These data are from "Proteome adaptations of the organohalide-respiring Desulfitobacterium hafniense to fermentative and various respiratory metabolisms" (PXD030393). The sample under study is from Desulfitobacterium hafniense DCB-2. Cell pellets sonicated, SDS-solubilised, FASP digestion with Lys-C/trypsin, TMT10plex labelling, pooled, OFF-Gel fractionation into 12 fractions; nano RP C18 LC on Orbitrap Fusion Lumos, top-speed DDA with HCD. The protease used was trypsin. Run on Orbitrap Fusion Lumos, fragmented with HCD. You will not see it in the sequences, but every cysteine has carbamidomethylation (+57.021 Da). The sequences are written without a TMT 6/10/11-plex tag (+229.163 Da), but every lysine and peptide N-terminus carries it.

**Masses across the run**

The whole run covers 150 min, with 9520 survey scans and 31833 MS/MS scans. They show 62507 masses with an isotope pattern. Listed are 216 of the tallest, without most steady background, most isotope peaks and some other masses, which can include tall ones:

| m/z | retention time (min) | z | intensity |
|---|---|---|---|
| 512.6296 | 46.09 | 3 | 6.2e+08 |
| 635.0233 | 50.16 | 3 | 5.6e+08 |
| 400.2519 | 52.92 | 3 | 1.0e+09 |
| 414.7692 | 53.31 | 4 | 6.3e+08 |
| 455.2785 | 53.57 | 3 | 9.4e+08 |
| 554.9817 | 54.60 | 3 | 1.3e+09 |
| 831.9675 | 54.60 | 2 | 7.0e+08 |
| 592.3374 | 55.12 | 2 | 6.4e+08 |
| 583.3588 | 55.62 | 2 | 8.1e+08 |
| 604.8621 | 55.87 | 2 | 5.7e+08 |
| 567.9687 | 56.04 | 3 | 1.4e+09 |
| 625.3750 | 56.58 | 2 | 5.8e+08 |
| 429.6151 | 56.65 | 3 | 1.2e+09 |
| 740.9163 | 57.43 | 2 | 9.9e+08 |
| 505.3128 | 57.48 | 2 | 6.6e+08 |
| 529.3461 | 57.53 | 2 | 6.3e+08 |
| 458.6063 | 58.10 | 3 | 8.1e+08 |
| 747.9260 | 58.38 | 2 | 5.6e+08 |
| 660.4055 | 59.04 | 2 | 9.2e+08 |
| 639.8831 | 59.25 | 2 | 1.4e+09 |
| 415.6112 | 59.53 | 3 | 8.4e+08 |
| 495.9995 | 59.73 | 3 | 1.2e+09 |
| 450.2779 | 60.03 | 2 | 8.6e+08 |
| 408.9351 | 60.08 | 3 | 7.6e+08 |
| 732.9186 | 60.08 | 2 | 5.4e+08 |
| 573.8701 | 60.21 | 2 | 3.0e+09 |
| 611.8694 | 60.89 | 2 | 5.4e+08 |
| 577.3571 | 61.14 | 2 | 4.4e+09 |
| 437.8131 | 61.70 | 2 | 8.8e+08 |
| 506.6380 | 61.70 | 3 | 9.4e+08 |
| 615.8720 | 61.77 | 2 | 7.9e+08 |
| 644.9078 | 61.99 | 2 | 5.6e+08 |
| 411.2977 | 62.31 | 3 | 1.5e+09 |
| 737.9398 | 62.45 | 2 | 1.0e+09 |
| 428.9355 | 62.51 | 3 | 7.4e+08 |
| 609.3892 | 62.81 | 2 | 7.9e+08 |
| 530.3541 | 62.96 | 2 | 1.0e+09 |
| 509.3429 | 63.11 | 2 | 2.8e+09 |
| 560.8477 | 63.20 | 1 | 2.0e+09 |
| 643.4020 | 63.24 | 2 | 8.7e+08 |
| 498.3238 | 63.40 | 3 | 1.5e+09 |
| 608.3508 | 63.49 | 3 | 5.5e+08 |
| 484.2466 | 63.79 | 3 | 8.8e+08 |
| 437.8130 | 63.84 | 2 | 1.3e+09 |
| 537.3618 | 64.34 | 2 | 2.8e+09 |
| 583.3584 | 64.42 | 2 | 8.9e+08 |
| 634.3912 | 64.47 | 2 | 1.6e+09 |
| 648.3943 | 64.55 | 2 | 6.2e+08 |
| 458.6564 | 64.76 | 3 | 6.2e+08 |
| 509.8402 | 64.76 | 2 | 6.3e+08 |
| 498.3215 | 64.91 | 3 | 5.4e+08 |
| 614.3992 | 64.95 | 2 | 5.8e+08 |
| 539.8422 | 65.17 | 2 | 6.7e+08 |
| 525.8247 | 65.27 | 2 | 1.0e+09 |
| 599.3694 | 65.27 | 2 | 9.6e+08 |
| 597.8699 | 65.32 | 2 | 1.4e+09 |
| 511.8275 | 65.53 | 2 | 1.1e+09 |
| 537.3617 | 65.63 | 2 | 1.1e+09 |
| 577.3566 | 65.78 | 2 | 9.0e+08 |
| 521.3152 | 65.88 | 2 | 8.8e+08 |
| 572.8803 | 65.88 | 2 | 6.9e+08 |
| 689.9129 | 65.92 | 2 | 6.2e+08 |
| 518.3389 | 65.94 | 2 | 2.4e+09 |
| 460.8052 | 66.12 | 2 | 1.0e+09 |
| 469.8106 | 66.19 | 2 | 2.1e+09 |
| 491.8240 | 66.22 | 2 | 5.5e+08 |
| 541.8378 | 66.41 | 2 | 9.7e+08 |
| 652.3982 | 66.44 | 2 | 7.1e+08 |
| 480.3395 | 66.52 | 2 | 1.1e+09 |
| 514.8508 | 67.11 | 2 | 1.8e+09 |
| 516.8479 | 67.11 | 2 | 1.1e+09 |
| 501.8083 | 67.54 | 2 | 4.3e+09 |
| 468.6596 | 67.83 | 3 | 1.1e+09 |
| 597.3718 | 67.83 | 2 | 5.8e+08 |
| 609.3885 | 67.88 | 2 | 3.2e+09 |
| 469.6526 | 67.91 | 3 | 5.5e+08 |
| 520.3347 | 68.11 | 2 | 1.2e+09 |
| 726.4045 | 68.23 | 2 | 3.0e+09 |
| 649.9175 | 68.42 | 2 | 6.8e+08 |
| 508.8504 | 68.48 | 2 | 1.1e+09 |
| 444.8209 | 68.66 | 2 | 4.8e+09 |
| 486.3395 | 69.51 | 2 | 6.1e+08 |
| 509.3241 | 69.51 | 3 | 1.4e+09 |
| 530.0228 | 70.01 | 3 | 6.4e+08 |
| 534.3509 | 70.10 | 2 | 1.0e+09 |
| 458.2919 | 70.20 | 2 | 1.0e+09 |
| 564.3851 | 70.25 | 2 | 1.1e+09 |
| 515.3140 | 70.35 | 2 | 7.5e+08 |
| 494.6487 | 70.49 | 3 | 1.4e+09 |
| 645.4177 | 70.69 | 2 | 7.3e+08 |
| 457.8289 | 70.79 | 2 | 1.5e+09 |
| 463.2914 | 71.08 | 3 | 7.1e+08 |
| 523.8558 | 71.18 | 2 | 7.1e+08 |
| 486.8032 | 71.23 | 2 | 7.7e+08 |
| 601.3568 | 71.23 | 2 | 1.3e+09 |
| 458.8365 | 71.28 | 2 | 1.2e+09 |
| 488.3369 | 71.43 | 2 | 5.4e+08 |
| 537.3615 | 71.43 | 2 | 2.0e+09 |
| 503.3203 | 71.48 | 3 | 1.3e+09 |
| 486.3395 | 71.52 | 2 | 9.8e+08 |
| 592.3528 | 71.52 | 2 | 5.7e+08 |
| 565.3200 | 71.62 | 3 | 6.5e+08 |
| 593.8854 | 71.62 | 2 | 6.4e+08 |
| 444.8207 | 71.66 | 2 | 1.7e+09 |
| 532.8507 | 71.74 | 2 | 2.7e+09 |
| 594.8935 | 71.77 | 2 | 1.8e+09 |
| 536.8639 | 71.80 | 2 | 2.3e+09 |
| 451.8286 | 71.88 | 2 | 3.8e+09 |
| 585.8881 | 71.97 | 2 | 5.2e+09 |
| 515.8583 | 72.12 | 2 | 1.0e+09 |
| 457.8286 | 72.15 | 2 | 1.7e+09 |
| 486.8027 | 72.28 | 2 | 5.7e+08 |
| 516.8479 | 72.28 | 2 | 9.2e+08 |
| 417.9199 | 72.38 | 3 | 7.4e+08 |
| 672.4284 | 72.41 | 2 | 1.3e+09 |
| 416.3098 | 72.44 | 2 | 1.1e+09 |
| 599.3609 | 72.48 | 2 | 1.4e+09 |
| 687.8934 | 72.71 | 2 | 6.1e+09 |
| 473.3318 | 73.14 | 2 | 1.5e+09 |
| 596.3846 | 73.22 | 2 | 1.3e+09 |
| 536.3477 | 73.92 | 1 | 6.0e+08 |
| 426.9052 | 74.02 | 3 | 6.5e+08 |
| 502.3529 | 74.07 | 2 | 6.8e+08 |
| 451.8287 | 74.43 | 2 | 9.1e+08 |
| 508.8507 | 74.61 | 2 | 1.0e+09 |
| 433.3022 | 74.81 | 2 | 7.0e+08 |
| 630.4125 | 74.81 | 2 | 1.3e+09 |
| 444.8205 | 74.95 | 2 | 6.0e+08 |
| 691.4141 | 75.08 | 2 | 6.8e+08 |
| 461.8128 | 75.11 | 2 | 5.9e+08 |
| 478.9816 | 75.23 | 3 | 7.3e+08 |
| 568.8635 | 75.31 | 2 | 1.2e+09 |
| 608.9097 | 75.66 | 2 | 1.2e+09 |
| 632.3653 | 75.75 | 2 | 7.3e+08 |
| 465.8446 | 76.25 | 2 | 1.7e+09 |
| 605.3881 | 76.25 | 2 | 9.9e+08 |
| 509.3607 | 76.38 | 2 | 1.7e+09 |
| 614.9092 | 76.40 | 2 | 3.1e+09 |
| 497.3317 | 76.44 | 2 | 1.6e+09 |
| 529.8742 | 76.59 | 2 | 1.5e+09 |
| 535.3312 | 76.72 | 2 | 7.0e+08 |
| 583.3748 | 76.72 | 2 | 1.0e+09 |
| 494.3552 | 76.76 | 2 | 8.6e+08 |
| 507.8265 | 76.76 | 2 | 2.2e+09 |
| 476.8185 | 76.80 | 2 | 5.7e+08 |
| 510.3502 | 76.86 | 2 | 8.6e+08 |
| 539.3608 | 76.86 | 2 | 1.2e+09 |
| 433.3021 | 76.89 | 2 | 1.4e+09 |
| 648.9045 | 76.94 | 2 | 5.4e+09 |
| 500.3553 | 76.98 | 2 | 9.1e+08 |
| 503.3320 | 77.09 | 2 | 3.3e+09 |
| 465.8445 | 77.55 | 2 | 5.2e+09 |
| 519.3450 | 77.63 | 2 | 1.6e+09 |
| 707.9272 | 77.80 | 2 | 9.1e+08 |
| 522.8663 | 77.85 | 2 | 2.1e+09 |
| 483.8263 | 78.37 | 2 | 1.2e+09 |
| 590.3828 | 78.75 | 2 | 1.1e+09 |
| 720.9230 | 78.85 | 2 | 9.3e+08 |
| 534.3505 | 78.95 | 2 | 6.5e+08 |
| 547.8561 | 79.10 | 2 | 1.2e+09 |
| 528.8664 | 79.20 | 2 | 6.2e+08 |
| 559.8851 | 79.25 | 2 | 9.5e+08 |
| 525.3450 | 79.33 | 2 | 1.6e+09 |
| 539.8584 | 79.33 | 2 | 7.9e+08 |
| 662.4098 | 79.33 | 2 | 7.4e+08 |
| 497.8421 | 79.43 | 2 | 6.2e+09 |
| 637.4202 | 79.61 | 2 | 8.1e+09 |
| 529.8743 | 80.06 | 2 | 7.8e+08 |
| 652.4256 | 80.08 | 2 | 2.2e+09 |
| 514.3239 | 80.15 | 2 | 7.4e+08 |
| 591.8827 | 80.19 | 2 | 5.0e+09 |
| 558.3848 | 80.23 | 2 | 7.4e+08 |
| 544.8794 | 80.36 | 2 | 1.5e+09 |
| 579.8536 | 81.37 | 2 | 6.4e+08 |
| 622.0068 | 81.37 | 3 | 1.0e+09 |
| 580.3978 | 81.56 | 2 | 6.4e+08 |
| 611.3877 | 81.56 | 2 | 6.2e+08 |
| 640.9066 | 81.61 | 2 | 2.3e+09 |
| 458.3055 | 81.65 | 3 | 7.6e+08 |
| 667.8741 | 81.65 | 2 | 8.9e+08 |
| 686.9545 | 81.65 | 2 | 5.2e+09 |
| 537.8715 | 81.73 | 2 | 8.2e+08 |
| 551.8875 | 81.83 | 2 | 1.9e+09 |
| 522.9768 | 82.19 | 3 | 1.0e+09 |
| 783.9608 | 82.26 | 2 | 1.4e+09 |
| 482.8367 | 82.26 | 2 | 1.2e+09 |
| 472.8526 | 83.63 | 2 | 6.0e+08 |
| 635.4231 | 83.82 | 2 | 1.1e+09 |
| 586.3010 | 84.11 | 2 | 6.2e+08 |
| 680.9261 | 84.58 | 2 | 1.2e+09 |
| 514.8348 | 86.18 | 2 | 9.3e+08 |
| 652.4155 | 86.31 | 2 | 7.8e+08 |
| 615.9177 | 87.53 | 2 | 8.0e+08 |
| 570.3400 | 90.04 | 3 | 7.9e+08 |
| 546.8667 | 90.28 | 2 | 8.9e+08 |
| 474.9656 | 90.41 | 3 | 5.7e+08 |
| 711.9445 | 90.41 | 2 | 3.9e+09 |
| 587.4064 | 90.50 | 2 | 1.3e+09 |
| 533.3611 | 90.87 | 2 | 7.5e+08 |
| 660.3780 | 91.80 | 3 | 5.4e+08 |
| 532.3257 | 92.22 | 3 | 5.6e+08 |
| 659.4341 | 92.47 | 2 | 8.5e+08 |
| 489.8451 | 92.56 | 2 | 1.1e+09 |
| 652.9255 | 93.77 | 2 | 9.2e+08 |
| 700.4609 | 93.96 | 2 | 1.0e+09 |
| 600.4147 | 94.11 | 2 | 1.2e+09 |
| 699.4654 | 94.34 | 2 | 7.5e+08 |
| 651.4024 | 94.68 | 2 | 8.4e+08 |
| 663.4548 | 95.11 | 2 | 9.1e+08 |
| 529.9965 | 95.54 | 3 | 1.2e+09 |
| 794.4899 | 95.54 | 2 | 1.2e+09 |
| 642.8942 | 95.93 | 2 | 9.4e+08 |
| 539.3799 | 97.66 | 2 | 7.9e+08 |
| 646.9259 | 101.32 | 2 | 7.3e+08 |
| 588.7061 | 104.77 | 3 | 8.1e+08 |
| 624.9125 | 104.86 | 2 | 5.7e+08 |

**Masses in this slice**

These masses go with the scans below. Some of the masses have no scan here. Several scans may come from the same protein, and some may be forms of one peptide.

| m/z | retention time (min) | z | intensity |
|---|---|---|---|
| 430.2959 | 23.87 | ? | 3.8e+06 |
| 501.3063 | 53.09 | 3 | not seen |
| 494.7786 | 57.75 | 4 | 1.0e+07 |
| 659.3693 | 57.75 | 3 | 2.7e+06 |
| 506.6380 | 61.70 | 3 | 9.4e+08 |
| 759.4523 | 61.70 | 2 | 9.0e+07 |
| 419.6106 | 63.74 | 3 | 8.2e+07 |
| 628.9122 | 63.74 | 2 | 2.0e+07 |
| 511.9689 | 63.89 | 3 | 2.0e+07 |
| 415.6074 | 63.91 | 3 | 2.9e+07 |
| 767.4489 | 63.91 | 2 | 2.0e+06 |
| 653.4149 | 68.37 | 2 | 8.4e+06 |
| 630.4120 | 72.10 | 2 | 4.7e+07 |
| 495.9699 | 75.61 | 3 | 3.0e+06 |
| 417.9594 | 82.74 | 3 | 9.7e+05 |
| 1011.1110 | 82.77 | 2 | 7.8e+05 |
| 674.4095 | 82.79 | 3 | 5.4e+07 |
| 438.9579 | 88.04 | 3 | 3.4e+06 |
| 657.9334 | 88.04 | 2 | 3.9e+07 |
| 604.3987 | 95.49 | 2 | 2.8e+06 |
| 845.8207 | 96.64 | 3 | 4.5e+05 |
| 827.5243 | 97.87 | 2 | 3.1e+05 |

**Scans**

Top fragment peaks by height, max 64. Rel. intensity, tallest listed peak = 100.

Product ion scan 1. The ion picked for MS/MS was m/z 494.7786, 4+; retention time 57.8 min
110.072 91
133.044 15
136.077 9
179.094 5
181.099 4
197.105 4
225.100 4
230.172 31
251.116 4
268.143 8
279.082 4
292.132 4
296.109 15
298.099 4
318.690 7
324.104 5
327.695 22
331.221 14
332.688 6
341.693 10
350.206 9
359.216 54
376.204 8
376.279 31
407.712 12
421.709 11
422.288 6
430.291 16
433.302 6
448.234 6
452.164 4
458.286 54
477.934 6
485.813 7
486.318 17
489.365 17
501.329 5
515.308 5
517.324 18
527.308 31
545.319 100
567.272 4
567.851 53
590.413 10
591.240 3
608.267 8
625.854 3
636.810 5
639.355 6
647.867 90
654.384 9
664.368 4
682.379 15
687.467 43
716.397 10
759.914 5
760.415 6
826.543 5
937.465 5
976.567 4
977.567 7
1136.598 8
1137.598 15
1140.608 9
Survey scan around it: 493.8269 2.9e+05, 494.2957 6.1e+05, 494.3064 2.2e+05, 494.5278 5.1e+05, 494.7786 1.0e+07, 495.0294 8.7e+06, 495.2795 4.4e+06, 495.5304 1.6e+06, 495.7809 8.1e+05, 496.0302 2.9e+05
Annotated peaks:
376.279 → y1 +K
489.365 → y2 +L
590.413 → y3 +T
687.467 → y4 +P
422.288 → y5(2+) +R
486.318 → y6(2+) +Q
567.851 → y7(2+) +Y
647.867 → y8(2+) +C
716.397 → y9(2+) +H
477.934 → y9(3+)
759.914 → y10(2+) +S
359.216 → b1 +E
458.286 → b2 +V
545.319 → b3 +S
682.379 → b4 +H
341.693 → b4(2+)
421.709 → b5(2+) +C
567.272 → b7(2+) +YQ
826.543 → y5-17
639.355 → y8-17(2+)
527.308 → b3-18
664.368 → b4-18
332.688 → b4-18(2+)
636.810 → b8-17(2+)
331.221 → a1
430.291 → a2
517.324 → a3
654.384 → a4
197.105 → internal SH-28
225.100 → internal SH
292.132 → internal YQ
296.109 → internal CY-28
298.099 → internal HC
324.104 → internal CY
448.234 → internal YQR
452.164 → internal CYQ
608.267 → internal CYQR
110.072 → H immonium
133.044 → C(cam) immonium
136.077 → Y immonium
230.172 → tag ion
760.415 → y10(2+) 13C
Suggested sequence: EVSHCYQRPTLK
Confidence in the match: 0.99
From: siroheme decarboxylase (Dhaf_3349, B8G2L7)

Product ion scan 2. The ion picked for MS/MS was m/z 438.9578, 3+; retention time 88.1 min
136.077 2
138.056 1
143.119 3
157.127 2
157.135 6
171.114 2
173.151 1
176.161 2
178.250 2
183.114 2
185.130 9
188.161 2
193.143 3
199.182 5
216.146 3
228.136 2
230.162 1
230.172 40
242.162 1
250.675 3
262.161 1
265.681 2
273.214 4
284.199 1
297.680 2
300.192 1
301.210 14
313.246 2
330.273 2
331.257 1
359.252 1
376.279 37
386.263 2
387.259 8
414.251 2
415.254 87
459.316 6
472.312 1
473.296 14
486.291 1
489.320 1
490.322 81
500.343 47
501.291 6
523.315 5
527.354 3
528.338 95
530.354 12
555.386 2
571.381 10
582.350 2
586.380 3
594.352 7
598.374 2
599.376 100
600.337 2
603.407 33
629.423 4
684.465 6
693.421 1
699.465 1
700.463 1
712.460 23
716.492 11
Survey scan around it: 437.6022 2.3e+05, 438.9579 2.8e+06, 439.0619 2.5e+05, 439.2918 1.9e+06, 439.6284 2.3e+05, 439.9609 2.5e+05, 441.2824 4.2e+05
Annotated peaks:
376.279 → y1 +K
490.322 → y2 +N
603.407 → y3 +L
716.492 → y4 +L
301.210 → b1 +A
415.254 → b2 +N
528.338 → b3 +I
599.376 → b4 +A
712.460 → b5 +L
359.252 → y1-17
472.312 → y2-18
473.296 → y2-17
586.380 → y3-17
699.465 → y4-17
582.350 → b4-17
273.214 → a1
387.259 → a2
500.343 → a3
571.381 → a4
684.465 → a5
157.135 → internal IA-28
185.130 → internal IA
228.136 → internal NI
230.172 → tag ion
Suggested sequence: ANIALLNK
Confidence in the match: 0.99
From: Inner-membrane translocator (Dhaf_4552, B8FWQ5)

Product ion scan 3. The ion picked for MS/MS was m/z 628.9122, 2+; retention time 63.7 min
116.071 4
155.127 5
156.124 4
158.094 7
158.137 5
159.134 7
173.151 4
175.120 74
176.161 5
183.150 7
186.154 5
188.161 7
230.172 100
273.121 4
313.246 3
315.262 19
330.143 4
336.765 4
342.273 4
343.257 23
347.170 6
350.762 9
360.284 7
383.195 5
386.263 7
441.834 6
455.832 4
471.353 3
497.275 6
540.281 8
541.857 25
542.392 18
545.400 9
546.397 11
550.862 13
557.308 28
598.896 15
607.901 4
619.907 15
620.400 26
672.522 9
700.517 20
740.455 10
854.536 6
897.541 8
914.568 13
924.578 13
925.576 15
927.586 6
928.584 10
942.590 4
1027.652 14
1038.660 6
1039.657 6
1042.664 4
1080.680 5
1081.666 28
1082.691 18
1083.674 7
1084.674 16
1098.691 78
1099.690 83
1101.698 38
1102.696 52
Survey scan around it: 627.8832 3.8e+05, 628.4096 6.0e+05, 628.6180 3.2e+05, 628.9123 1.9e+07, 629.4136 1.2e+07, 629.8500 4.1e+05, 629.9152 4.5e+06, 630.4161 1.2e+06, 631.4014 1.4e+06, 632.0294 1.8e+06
Annotated peaks:
175.120 → y1 +R
347.170 → y3 +GD
557.308 → y5 +PL
914.568 → y6 +K
343.257 → b1 +I
700.517 → b2 +K
455.832 → b4(2+) +PL
541.857 → b6(2+) +GD
158.094 → y1-17
273.121 → y2-17
330.143 → y3-17
540.281 → y5-17
897.541 → y6-17
315.262 → a1
672.522 → a2
619.907 → prec-18(2+)
620.400 → prec-17(2+)
383.195 → internal PLGD
230.172 → tag ion
Suggested sequence: IKPLGDR
Confidence in the match: 0.90
From: Co-chaperonin GroES (groES, B8FNT6)

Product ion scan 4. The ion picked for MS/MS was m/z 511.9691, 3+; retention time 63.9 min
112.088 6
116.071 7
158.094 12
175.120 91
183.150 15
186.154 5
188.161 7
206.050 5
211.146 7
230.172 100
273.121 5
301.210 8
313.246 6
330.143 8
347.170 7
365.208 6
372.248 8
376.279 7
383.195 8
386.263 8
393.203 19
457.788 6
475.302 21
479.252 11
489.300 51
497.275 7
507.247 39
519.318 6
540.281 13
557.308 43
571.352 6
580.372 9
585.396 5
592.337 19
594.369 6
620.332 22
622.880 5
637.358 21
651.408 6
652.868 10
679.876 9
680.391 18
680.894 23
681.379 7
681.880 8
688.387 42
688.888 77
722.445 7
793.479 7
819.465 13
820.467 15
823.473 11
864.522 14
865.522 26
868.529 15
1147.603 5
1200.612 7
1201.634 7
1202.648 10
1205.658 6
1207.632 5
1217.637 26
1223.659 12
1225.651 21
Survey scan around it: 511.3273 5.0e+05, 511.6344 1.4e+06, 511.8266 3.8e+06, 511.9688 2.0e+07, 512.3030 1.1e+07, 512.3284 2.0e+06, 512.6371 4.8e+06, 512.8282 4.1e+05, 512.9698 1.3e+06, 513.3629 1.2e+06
Relative to scan 3, this peptide measures about 277.08 Da heavier. Shared peaks include that scan's y1, y3 and y5. Moved by the same mass, divided by the ion's charge: scan 3's b1 to 620.332 (b3 here), b4(2+) to 594.369 (b6(2+) here), b6(2+) to 680.391 (b8(2+) here).
Annotated peaks:
175.120 → y1 +R
347.170 → y3 +GD
557.308 → y5 +PL
457.788 → y6(2+) +K
571.352 → y8(2+) +NI
393.203 → b1 +M[Dioxidation]
507.247 → b2 +N
620.332 → b3 +I
489.300 → b4(2+) +K
594.369 → b6(2+) +PL
622.880 → b7(2+) +G
680.391 → b8(2+) +D
158.094 → y1-17
273.121 → y2-17
330.143 → y3-17
540.281 → y5-17
365.208 → a1
479.252 → a2
592.337 → a3
383.195 → internal PLGD
585.396 → internal NIK
112.088 → R-17 immonium
230.172 → tag ion
680.894 → b8(2+) 13C
Suggested sequence: M[Dioxidation]NIKPLGDR
Confidence in the match: 0.90
From: Co-chaperonin GroES (groES, B8FNT6)

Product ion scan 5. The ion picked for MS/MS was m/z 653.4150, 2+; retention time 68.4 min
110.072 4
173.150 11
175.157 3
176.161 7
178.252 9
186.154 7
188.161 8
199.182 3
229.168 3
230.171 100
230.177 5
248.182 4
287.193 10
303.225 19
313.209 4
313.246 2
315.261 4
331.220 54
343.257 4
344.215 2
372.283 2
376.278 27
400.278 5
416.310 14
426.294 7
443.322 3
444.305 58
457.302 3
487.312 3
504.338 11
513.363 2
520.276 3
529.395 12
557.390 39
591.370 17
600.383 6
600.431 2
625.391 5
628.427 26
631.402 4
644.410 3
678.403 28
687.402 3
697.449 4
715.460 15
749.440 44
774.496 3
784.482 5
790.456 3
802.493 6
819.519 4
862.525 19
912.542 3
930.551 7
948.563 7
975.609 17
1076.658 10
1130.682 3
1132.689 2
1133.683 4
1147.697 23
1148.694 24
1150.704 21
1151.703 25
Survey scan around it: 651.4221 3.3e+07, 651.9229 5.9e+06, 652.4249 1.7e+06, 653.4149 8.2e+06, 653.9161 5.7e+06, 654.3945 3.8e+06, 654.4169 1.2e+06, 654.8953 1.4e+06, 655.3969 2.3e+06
Annotated peaks:
376.278 → y1 +K
504.338 → y2 +Q
591.370 → y3 +S
678.403 → y4 +S
749.440 → y5 +A
862.525 → y6 +I
975.609 → y7 +L
331.220 → b1 +T
444.305 → b2 +L
557.390 → b3 +I
628.427 → b4 +A
715.460 → b5 +S
802.493 → b6 +S
930.551 → b7 +Q
487.312 → y2-17
426.294 → b2-18
697.449 → b5-18
784.482 → b6-18
912.542 → b7-18
303.225 → a1
416.310 → a2
529.395 → a3
600.431 → a4
774.496 → a6
644.410 → prec-18(2+)
230.171 → tag ion
Suggested sequence: TLIASSQK
Confidence in the match: 0.99
From: siroheme decarboxylase (Dhaf_3349, B8G2L7)

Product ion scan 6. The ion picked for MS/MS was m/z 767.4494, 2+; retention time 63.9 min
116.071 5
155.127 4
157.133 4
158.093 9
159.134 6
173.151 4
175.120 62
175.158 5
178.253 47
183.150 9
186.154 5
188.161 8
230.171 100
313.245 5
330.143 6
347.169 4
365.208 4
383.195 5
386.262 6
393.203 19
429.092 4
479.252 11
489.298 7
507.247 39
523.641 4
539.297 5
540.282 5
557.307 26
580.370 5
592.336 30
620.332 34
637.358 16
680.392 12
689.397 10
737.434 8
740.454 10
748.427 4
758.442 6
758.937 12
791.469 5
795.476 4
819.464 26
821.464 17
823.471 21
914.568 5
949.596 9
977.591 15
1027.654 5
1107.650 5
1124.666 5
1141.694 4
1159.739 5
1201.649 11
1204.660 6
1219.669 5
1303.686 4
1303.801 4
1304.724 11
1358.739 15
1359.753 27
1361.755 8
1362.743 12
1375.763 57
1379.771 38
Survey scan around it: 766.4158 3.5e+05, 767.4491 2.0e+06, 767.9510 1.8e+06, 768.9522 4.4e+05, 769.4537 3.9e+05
The same neutral mass as scan 4, at another charge and at about the same time. The peaks in common include that scan's b1, b2, b3, b4(2+), b8(2+), y1, y3 and y5.
Annotated peaks:
175.120 → y1 +R
347.169 → y3 +GD
557.307 → y5 +PL
914.568 → y6 +K
1027.654 → y7 +I
1141.694 → y8 +N
393.203 → b1 +M[Dioxidation]
507.247 → b2 +N
620.332 → b3 +I
977.591 → b4 +K
489.298 → b4(2+)
680.392 → b8(2+)
158.093 → y1-17
330.143 → y3-17
539.297 → y5-18
540.282 → y5-17
1124.666 → y8-17
365.208 → a1
479.252 → a2
592.336 → a3
949.596 → a4
758.442 → prec-18(2+)
758.937 → prec-17(2+)
383.195 → internal PLGD
230.171 → tag ion
Suggested sequence: M[Dioxidation]NIKPLGDR
Confidence in the match: 0.90
From: Co-chaperonin GroES (groES, B8FNT6)

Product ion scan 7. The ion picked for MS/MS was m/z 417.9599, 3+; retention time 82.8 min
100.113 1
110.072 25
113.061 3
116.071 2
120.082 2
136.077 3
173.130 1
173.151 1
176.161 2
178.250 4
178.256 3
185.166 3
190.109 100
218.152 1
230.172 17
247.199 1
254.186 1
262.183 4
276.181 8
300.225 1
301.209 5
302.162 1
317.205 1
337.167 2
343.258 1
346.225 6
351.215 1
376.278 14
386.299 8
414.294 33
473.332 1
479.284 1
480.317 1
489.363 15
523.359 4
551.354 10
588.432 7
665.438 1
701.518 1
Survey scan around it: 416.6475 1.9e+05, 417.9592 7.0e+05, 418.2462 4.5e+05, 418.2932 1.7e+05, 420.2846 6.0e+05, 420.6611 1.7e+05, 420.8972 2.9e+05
Annotated peaks: none made
Suggested sequence: not identified

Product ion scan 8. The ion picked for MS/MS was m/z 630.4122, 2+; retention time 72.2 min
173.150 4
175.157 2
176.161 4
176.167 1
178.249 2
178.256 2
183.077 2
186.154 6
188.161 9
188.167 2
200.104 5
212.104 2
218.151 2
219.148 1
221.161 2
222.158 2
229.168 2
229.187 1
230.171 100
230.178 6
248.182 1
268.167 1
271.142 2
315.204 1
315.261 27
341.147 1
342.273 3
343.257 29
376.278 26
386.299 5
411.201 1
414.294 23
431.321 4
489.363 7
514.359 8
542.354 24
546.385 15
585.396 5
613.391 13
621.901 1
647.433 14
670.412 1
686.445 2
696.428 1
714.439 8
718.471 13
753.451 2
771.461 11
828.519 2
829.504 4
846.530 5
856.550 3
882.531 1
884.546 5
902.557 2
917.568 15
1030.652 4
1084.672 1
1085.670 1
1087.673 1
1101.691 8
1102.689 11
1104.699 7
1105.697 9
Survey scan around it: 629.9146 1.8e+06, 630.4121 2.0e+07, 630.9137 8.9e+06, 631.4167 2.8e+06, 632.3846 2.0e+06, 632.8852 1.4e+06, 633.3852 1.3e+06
Annotated peaks:
376.278 → y1 +K
489.363 → y2 +I
546.385 → y3 +G
647.433 → y4 +T
718.471 → y5 +A
846.530 → y6 +Q
917.568 → y7 +A
343.257 → b1 +I
414.294 → b2 +A
542.354 → b3 +Q
613.391 → b4 +A
714.439 → b5 +T
771.461 → b6 +G
884.546 → b7 +I
828.519 → y6-18
829.504 → y6-17
696.428 → b5-18
753.451 → b6-18
315.261 → a1
386.299 → a2
514.359 → a3
585.396 → a4
686.445 → a5
856.550 → a7
621.901 → prec-17(2+)
200.104 → internal AQ
271.142 → internal AQA
230.171 → tag ion
Suggested sequence: IAQATGIK
Confidence in the match: 0.99
From: siroheme decarboxylase (Dhaf_3349, B8G2L7)

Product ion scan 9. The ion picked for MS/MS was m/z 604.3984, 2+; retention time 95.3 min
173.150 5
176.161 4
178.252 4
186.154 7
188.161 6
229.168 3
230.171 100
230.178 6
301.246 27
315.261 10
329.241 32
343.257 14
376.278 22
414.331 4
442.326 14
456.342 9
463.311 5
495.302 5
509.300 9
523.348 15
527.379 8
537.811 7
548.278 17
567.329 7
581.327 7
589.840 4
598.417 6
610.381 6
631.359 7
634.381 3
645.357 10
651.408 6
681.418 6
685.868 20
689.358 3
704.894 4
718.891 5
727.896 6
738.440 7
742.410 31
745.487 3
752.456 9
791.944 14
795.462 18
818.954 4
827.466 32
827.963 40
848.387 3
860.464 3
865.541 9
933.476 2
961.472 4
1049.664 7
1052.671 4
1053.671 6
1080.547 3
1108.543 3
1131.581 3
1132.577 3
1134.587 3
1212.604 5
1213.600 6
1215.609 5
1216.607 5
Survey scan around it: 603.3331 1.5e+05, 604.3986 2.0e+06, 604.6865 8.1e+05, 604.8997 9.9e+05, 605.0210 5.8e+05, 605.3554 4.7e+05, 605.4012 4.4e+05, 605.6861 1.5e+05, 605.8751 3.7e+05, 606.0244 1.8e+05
Annotated peaks:
376.278 → y1 +K
463.311 → y2 +S
610.381 → y3 +F
681.418 → y4 +A
752.456 → y5 +A
865.541 → y6 +I
343.257 → b1 +I
456.342 → b2 +I
527.379 → b3 +A
598.417 → b4 +A
745.487 → b5 +F
315.261 → a1
230.171 → tag ion
Suggested sequence: IIAAFSK
Confidence in the match: 0.99
From: D-alanyl carrier protein (dltC, B8FZF2)

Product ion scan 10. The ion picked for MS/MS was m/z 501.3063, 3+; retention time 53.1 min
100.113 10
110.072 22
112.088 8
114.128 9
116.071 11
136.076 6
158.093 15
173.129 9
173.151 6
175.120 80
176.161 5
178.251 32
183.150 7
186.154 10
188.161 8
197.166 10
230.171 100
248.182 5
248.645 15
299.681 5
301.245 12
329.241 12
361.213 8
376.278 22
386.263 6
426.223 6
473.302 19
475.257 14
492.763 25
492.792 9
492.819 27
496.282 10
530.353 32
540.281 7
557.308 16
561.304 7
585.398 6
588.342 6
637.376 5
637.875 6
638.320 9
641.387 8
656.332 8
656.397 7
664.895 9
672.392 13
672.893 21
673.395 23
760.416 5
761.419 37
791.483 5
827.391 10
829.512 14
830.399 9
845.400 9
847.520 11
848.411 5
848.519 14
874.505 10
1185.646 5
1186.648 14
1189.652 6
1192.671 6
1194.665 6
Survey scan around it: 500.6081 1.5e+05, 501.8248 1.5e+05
Relative to scan 6, the neutral mass is about 31.99 Da lighter. Shared peaks include scan 6's y1 and y5. Shifted by that mass, divided by the ion's charge: that scan's b1 to 361.213, b2 to 475.257, b3 to 588.342, b4(2+) to 473.302.
Annotated peaks:
175.120 → y1 +R
557.308 → y5
361.213 → b1 +M
475.257 → b2 +N
588.342 → b3 +I
473.302 → b4(2+) +K
158.093 → y1-17
540.281 → y5-17
112.088 → R-17 immonium
230.171 → tag ion
Suggested sequence: MNIKPLGDR
Confidence in the match: 0.98
From: Co-chaperonin GroES (groES, B8FNT6)

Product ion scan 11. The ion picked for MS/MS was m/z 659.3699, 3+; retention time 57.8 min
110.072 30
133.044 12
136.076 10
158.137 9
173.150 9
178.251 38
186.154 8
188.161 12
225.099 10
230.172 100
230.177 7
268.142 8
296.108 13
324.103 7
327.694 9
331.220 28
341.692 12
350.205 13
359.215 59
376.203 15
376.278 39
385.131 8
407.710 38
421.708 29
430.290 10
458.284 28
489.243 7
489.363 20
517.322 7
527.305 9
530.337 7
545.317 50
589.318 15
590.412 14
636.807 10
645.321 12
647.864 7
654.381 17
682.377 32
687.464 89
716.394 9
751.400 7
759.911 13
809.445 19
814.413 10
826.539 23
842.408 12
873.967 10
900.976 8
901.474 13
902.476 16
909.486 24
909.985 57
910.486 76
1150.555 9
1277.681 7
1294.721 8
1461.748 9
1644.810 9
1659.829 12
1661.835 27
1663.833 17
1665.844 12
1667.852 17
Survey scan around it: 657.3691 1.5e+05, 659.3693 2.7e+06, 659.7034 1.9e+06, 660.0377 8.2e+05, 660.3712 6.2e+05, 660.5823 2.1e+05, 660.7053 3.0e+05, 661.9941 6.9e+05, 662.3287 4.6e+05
Same neutral mass as scan 1, at another charge and at about the same time. Recurring here: that scan's b5(2+), y1, y2, y3, y4, y8(2+), y9(2+) and y10(2+).
Annotated peaks:
376.278 → y1 +K
489.363 → y2 +L
590.412 → y3 +T
687.464 → y4 +P
1294.721 → y8
647.864 → y8(2+)
716.394 → y9(2+) +H
759.911 → y10(2+) +S
809.445 → y11(2+) +V
359.215 → b1 +E
458.284 → b2 +V
545.317 → b3 +S
682.377 → b4 +H
341.692 → b4(2+)
842.408 → b5 +C
421.708 → b5(2+)
645.321 → b8(2+) +YQR
826.539 → y5-17
751.400 → y10-17(2+)
527.305 → b3-18
636.807 → b8-17(2+)
331.220 → a1
430.290 → a2
517.322 → a3
654.381 → a4
814.413 → a5
225.099 → internal SH
296.108 → internal CY-28
324.103 → internal CY
385.131 → internal SHC
110.072 → H immonium
133.044 → C(cam) immonium
136.076 → Y immonium
230.172 → tag ion
Suggested sequence: EVSHCYQRPTLK
Confidence in the match: 0.99
From: siroheme decarboxylase (Dhaf_3349, B8G2L7)

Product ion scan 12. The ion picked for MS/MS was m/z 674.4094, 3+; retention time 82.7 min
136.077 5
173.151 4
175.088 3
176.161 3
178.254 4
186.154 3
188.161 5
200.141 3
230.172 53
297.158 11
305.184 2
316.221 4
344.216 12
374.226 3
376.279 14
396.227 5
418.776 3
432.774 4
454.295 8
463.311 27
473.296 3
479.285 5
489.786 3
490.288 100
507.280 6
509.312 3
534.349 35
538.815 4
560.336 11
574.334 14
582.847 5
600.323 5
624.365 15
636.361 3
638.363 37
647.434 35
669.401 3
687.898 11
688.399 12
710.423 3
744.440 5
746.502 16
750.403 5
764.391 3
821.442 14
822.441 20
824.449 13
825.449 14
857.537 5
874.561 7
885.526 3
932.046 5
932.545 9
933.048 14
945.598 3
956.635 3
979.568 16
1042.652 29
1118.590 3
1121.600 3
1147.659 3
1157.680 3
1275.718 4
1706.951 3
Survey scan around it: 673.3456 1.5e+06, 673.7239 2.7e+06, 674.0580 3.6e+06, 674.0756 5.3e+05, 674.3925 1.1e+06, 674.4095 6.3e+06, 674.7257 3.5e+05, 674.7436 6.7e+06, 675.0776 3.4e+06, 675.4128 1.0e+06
Annotated peaks:
376.279 → y1 +K
463.311 → y2 +S
534.349 → y3 +A
647.434 → y4 +L
746.502 → y5 +V
874.561 → y6 +Q
945.598 → y7 +A
1042.652 → y8 +P
1157.680 → y9 +D
344.216 → b1 +N
507.280 → b2 +Y
432.774 → b3(2+) +K
979.568 → b4 +D
490.288 → b4(2+)
538.815 → b5(2+) +P
1147.659 → b6 +A
574.334 → b6(2+)
1275.718 → b7 +Q
638.363 → b7(2+)
687.898 → b8(2+) +V
744.440 → b9(2+) +L
857.537 → y6-17
316.221 → a1
479.285 → a2
297.158 → internal PAQ
396.227 → internal PAQV
473.296 → internal KD
509.312 → internal PAQVL
636.361 → internal YKD
136.077 → Y immonium
230.172 → tag ion
688.399 → b8(2+) 13C
Suggested sequence: NYKDPAQVLASK
Confidence in the match: 0.99
From: Uncharacterized protein (Dhaf_3720, B8FRH6)

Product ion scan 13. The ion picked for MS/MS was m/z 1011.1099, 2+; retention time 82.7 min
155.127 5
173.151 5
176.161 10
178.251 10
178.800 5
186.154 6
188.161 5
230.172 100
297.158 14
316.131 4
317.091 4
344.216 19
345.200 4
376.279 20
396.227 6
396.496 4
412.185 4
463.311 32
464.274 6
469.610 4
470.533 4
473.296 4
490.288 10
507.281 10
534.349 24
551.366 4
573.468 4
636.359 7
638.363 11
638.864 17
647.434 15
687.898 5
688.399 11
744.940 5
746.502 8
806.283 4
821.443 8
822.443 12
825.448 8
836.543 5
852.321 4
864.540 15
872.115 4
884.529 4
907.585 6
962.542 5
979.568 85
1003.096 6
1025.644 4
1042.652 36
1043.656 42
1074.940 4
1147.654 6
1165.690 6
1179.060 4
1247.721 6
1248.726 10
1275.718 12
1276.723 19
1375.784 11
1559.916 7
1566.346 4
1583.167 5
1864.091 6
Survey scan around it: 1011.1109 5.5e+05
The same neutral mass as scan 12, in a different charge state and at about the same time. Recurring here: scan 12's b7(2+), b8(2+), y1, y2, y3, y4, y5 and y8.
Annotated peaks:
376.279 → y1 +K
463.311 → y2 +S
534.349 → y3 +A
647.434 → y4 +L
746.502 → y5 +V
1042.652 → y8 +PAQ
344.216 → b1 +N
507.281 → b2 +Y
864.540 → b3 +K
979.568 → b4 +D
1147.654 → b6 +PA
1275.718 → b7 +Q
638.363 → b7(2+)
687.898 → b8(2+) +V
962.542 → b4-17
836.543 → a3
1247.721 → a7
297.158 → internal PAQ
396.227 → internal PAQV
412.185 → internal DPAQ
473.296 → internal KD
636.359 → internal YKD
230.172 → tag ion
638.864 → b7(2+) 13C
1043.656 → y8 13C
Suggested sequence: NYKDPAQVLASK
Confidence in the match: 0.99
From: Uncharacterized protein (Dhaf_3720, B8FRH6)

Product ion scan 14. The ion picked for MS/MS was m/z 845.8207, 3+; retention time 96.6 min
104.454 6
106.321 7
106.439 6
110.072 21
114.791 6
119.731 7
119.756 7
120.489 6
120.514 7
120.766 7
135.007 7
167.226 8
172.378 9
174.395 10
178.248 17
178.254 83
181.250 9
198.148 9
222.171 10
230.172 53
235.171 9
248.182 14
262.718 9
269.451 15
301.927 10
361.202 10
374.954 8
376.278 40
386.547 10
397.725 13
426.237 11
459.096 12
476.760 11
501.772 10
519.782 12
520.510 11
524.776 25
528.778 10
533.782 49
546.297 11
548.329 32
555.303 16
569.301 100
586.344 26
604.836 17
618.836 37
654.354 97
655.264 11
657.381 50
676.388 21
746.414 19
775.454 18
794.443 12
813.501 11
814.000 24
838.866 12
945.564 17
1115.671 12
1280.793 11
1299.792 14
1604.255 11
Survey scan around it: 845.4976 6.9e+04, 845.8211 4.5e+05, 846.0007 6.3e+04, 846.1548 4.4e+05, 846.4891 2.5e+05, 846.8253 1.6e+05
Annotated peaks:
376.278 → y1 +K
548.329 → y3 +GD
676.388 → y4 +Q
775.454 → y5 +V
945.564 → y7 +VA
1115.671 → y9 +AV
1299.792 → y11 +AI
586.344 → b4
657.381 → b5 +A
794.443 → b6 +H
397.725 → b6(2+)
426.237 → b7(2+) +G
476.760 → b8(2+) +T
533.782 → b9(2+) +N
569.301 → b10(2+) +A
618.836 → b11(2+) +V
654.354 → b12(2+) +A
746.414 → b14(2+) +IA
524.776 → b9-18(2+)
110.072 → H immonium
230.172 → tag ion
Suggested sequence: VDAAAHGTNAVAIAVVAVQGDK
Confidence in the match: 0.99
From: Uncharacterized protein (Dhaf_3720, B8FRH6)

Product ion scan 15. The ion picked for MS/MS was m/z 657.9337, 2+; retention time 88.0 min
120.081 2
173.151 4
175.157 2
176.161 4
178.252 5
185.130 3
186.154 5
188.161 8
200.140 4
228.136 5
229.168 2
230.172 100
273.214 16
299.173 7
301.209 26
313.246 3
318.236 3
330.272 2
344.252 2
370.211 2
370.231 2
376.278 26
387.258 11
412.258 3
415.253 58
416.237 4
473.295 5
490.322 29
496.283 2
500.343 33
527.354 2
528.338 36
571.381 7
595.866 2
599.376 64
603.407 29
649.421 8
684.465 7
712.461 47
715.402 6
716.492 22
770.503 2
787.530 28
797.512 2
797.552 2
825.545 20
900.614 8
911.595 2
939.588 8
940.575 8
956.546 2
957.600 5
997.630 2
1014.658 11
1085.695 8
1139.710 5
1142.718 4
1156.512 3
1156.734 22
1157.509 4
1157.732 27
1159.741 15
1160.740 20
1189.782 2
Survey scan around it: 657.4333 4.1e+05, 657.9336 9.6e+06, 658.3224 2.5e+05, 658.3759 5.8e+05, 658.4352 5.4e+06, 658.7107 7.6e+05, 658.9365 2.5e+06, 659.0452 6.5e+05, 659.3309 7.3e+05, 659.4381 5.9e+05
Same neutral mass as scan 2, in a different charge state and at about the same time. Recurring here: scan 2's b2, b3, b4, b5, y1, y2, y3 and y4.
Annotated peaks:
376.278 → y1 +K
490.322 → y2 +N
603.407 → y3 +L
716.492 → y4 +L
787.530 → y5 +A
900.614 → y6 +I
1014.658 → y7 +N
301.209 → b1 +A
415.253 → b2 +N
528.338 → b3 +I
599.376 → b4 +A
712.461 → b5 +L
825.545 → b6 +L
939.588 → b7 +N
473.295 → y2-17
770.503 → y5-17
997.630 → y7-17
273.214 → a1
387.258 → a2
500.343 → a3
571.381 → a4
684.465 → a5
797.552 → a6
911.595 → a7
649.421 → prec-17(2+)
185.130 → internal IA
200.140 → internal NI-28
228.136 → internal NI
299.173 → internal NIA
412.258 → internal NIAL
230.172 → tag ion
Suggested sequence: ANIALLNK
Confidence in the match: 0.99
From: Inner-membrane translocator (Dhaf_4552, B8FWQ5)

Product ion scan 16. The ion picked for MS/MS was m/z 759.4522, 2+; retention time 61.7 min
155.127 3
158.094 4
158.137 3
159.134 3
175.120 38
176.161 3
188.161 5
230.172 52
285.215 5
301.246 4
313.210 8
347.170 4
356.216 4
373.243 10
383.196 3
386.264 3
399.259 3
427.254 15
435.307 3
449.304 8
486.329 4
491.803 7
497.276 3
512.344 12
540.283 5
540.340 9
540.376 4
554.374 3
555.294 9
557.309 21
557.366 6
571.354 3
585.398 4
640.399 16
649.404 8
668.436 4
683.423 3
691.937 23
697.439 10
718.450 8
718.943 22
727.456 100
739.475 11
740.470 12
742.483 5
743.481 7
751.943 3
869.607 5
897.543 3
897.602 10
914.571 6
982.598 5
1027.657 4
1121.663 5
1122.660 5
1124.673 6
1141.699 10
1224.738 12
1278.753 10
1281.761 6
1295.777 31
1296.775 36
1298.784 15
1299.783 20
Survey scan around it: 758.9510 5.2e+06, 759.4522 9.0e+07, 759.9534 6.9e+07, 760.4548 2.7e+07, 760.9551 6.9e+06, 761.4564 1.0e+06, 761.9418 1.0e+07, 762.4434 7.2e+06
Against scan 6, the neutral mass is about 15.99 Da lighter. Recurring here: that scan's y1, y3, y5, y6, y7 and y8.
Annotated peaks:
175.120 → y1 +R
347.170 → y3 +GD
557.309 → y5 +PL
914.571 → y6 +K
1027.657 → y7 +I
1141.699 → y8 +N
571.354 → y8(2+)
158.094 → y1-17
540.283 → y5-17
897.543 → y6-17
1124.673 → y8-17
427.254 → b2-64
540.340 → b3-64
897.602 → b4-64
727.456 → prec-64(2+)
230.172 → tag ion
Suggested sequence: M[Oxidation]NIKPLGDR
Confidence in the match: 0.90
From: Co-chaperonin GroES (groES, B8FNT6)

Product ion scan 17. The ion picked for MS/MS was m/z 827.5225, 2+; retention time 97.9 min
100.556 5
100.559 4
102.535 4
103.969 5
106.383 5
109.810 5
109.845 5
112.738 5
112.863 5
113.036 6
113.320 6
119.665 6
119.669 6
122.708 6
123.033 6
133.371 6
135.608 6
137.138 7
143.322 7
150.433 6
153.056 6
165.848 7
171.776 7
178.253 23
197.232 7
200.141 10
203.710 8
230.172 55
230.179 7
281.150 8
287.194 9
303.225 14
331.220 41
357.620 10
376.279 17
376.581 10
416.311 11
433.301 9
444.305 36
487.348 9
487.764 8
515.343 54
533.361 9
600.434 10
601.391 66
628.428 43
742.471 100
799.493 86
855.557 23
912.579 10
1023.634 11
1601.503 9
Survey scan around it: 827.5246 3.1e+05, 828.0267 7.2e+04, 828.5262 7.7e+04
Annotated peaks:
376.279 → y1 +K
433.301 → y2 +G
601.391 → y4 +PA
799.493 → y6 +PT
912.579 → y7 +I
331.220 → b1 +T
444.305 → b2 +I
515.343 → b3 +A
628.428 → b4 +L
742.471 → b5 +N
855.557 → b6 +I
303.225 → a1
416.311 → a2
487.348 → a3
600.434 → a4
230.172 → tag ion
Suggested sequence: TIALNIPTPAGK
Confidence in the match: 0.99
From: L-carnitine dehydratase/bile acid-inducible protein F (Dhaf_4597, B8FXJ7)

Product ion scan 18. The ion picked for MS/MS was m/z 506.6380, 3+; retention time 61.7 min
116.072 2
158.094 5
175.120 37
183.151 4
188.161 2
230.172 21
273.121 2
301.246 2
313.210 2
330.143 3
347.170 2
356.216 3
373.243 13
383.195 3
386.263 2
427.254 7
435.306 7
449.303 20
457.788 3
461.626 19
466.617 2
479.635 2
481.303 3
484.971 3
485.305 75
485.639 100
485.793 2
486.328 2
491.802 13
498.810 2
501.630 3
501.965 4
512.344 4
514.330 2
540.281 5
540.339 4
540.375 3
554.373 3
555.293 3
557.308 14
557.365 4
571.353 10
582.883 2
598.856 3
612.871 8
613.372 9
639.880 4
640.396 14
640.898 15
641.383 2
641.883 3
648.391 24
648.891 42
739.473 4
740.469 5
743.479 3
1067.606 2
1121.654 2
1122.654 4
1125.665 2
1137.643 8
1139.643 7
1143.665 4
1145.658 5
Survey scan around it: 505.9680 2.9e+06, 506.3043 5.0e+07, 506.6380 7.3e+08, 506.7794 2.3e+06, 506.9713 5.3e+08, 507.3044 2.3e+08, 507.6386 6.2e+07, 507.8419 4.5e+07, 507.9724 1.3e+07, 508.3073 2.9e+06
The same neutral mass as scan 16, at another charge and at about the same time. The peaks in common include scan 16's y1, y3, y5 and y8(2+).
Annotated peaks:
175.120 → y1 +R
347.170 → y3 +GD
557.308 → y5 +PL
457.788 → y6(2+) +K
514.330 → y7(2+) +I
571.353 → y8(2+) +N
481.303 → b4(2+)
158.094 → y1-17
273.121 → y2-17
330.143 → y3-17
540.281 → y5-17
427.254 → b2-64
540.339 → b3-64
485.305 → prec-64(3+)
230.172 → tag ion
485.639 → prec-64(3+) 13C
Suggested sequence: M[Oxidation]NIKPLGDR
Confidence in the match: 0.90
From: Co-chaperonin GroES (groES, B8FNT6)

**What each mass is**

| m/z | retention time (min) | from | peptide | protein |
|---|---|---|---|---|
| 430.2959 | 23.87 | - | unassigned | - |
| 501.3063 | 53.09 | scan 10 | MNIKPLGDR | groES |
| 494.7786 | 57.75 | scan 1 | EVSHCYQRPTLK | siroheme decarboxylase (B8G2L7) |
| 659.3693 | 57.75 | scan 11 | EVSHCYQRPTLK | siroheme decarboxylase (B8G2L7) |
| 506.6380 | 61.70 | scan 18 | M[Oxidation]NIKPLGDR | groES |
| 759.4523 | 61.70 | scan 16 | M[Oxidation]NIKPLGDR | groES |
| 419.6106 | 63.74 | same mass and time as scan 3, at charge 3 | IKPLGDR | groES |
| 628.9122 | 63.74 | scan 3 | IKPLGDR | groES |
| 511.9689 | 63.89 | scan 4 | M[Dioxidation]NIKPLGDR | groES |
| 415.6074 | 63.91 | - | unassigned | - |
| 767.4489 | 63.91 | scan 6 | M[Dioxidation]NIKPLGDR | groES |
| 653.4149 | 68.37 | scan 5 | TLIASSQK | siroheme decarboxylase (B8G2L7) |
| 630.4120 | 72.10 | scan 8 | IAQATGIK | siroheme decarboxylase (B8G2L7) |
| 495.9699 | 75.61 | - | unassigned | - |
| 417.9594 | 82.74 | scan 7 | unassigned | - |
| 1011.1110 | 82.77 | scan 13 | NYKDPAQVLASK | Uncharacterized protein (B8FRH6) |
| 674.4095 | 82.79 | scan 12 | NYKDPAQVLASK | Uncharacterized protein (B8FRH6) |
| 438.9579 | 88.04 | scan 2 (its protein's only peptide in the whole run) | ANIALLNK | Inner-membrane translocator (B8FWQ5) (rests on one peptide) |
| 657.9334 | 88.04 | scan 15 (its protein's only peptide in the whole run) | ANIALLNK | Inner-membrane translocator (B8FWQ5) (rests on one peptide) |
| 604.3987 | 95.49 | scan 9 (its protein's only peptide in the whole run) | IIAAFSK | dltC (rests on one peptide) |
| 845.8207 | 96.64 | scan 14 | VDAAAHGTNAVAIAVVAVQGDK | Uncharacterized protein (B8FRH6) |
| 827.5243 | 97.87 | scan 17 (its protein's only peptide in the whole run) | TIALNIPTPAGK | L-carnitine dehydratase/bile acid-inducible protein F (B8FXJ7) (rests on one peptide) |

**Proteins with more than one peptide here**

- Scans 1, 5, 8 and 11: 3 peptides of siroheme decarboxylase (Dhaf_3349, B8G2L7). These scans cover residues 106-113, 270-281 and 306-313 of its 337 residues.
- Scans 3, 4, 6, 10, 16 and 18: 2 peptides of Co-chaperonin GroES (groES, B8FNT6). These scans cover residues 1-9 of its 94 residues.
- Scans 12, 13 and 14: 2 peptides of Uncharacterized protein (Dhaf_3720, B8FRH6). These scans cover residues 41-62 and 92-103 of its 183 residues.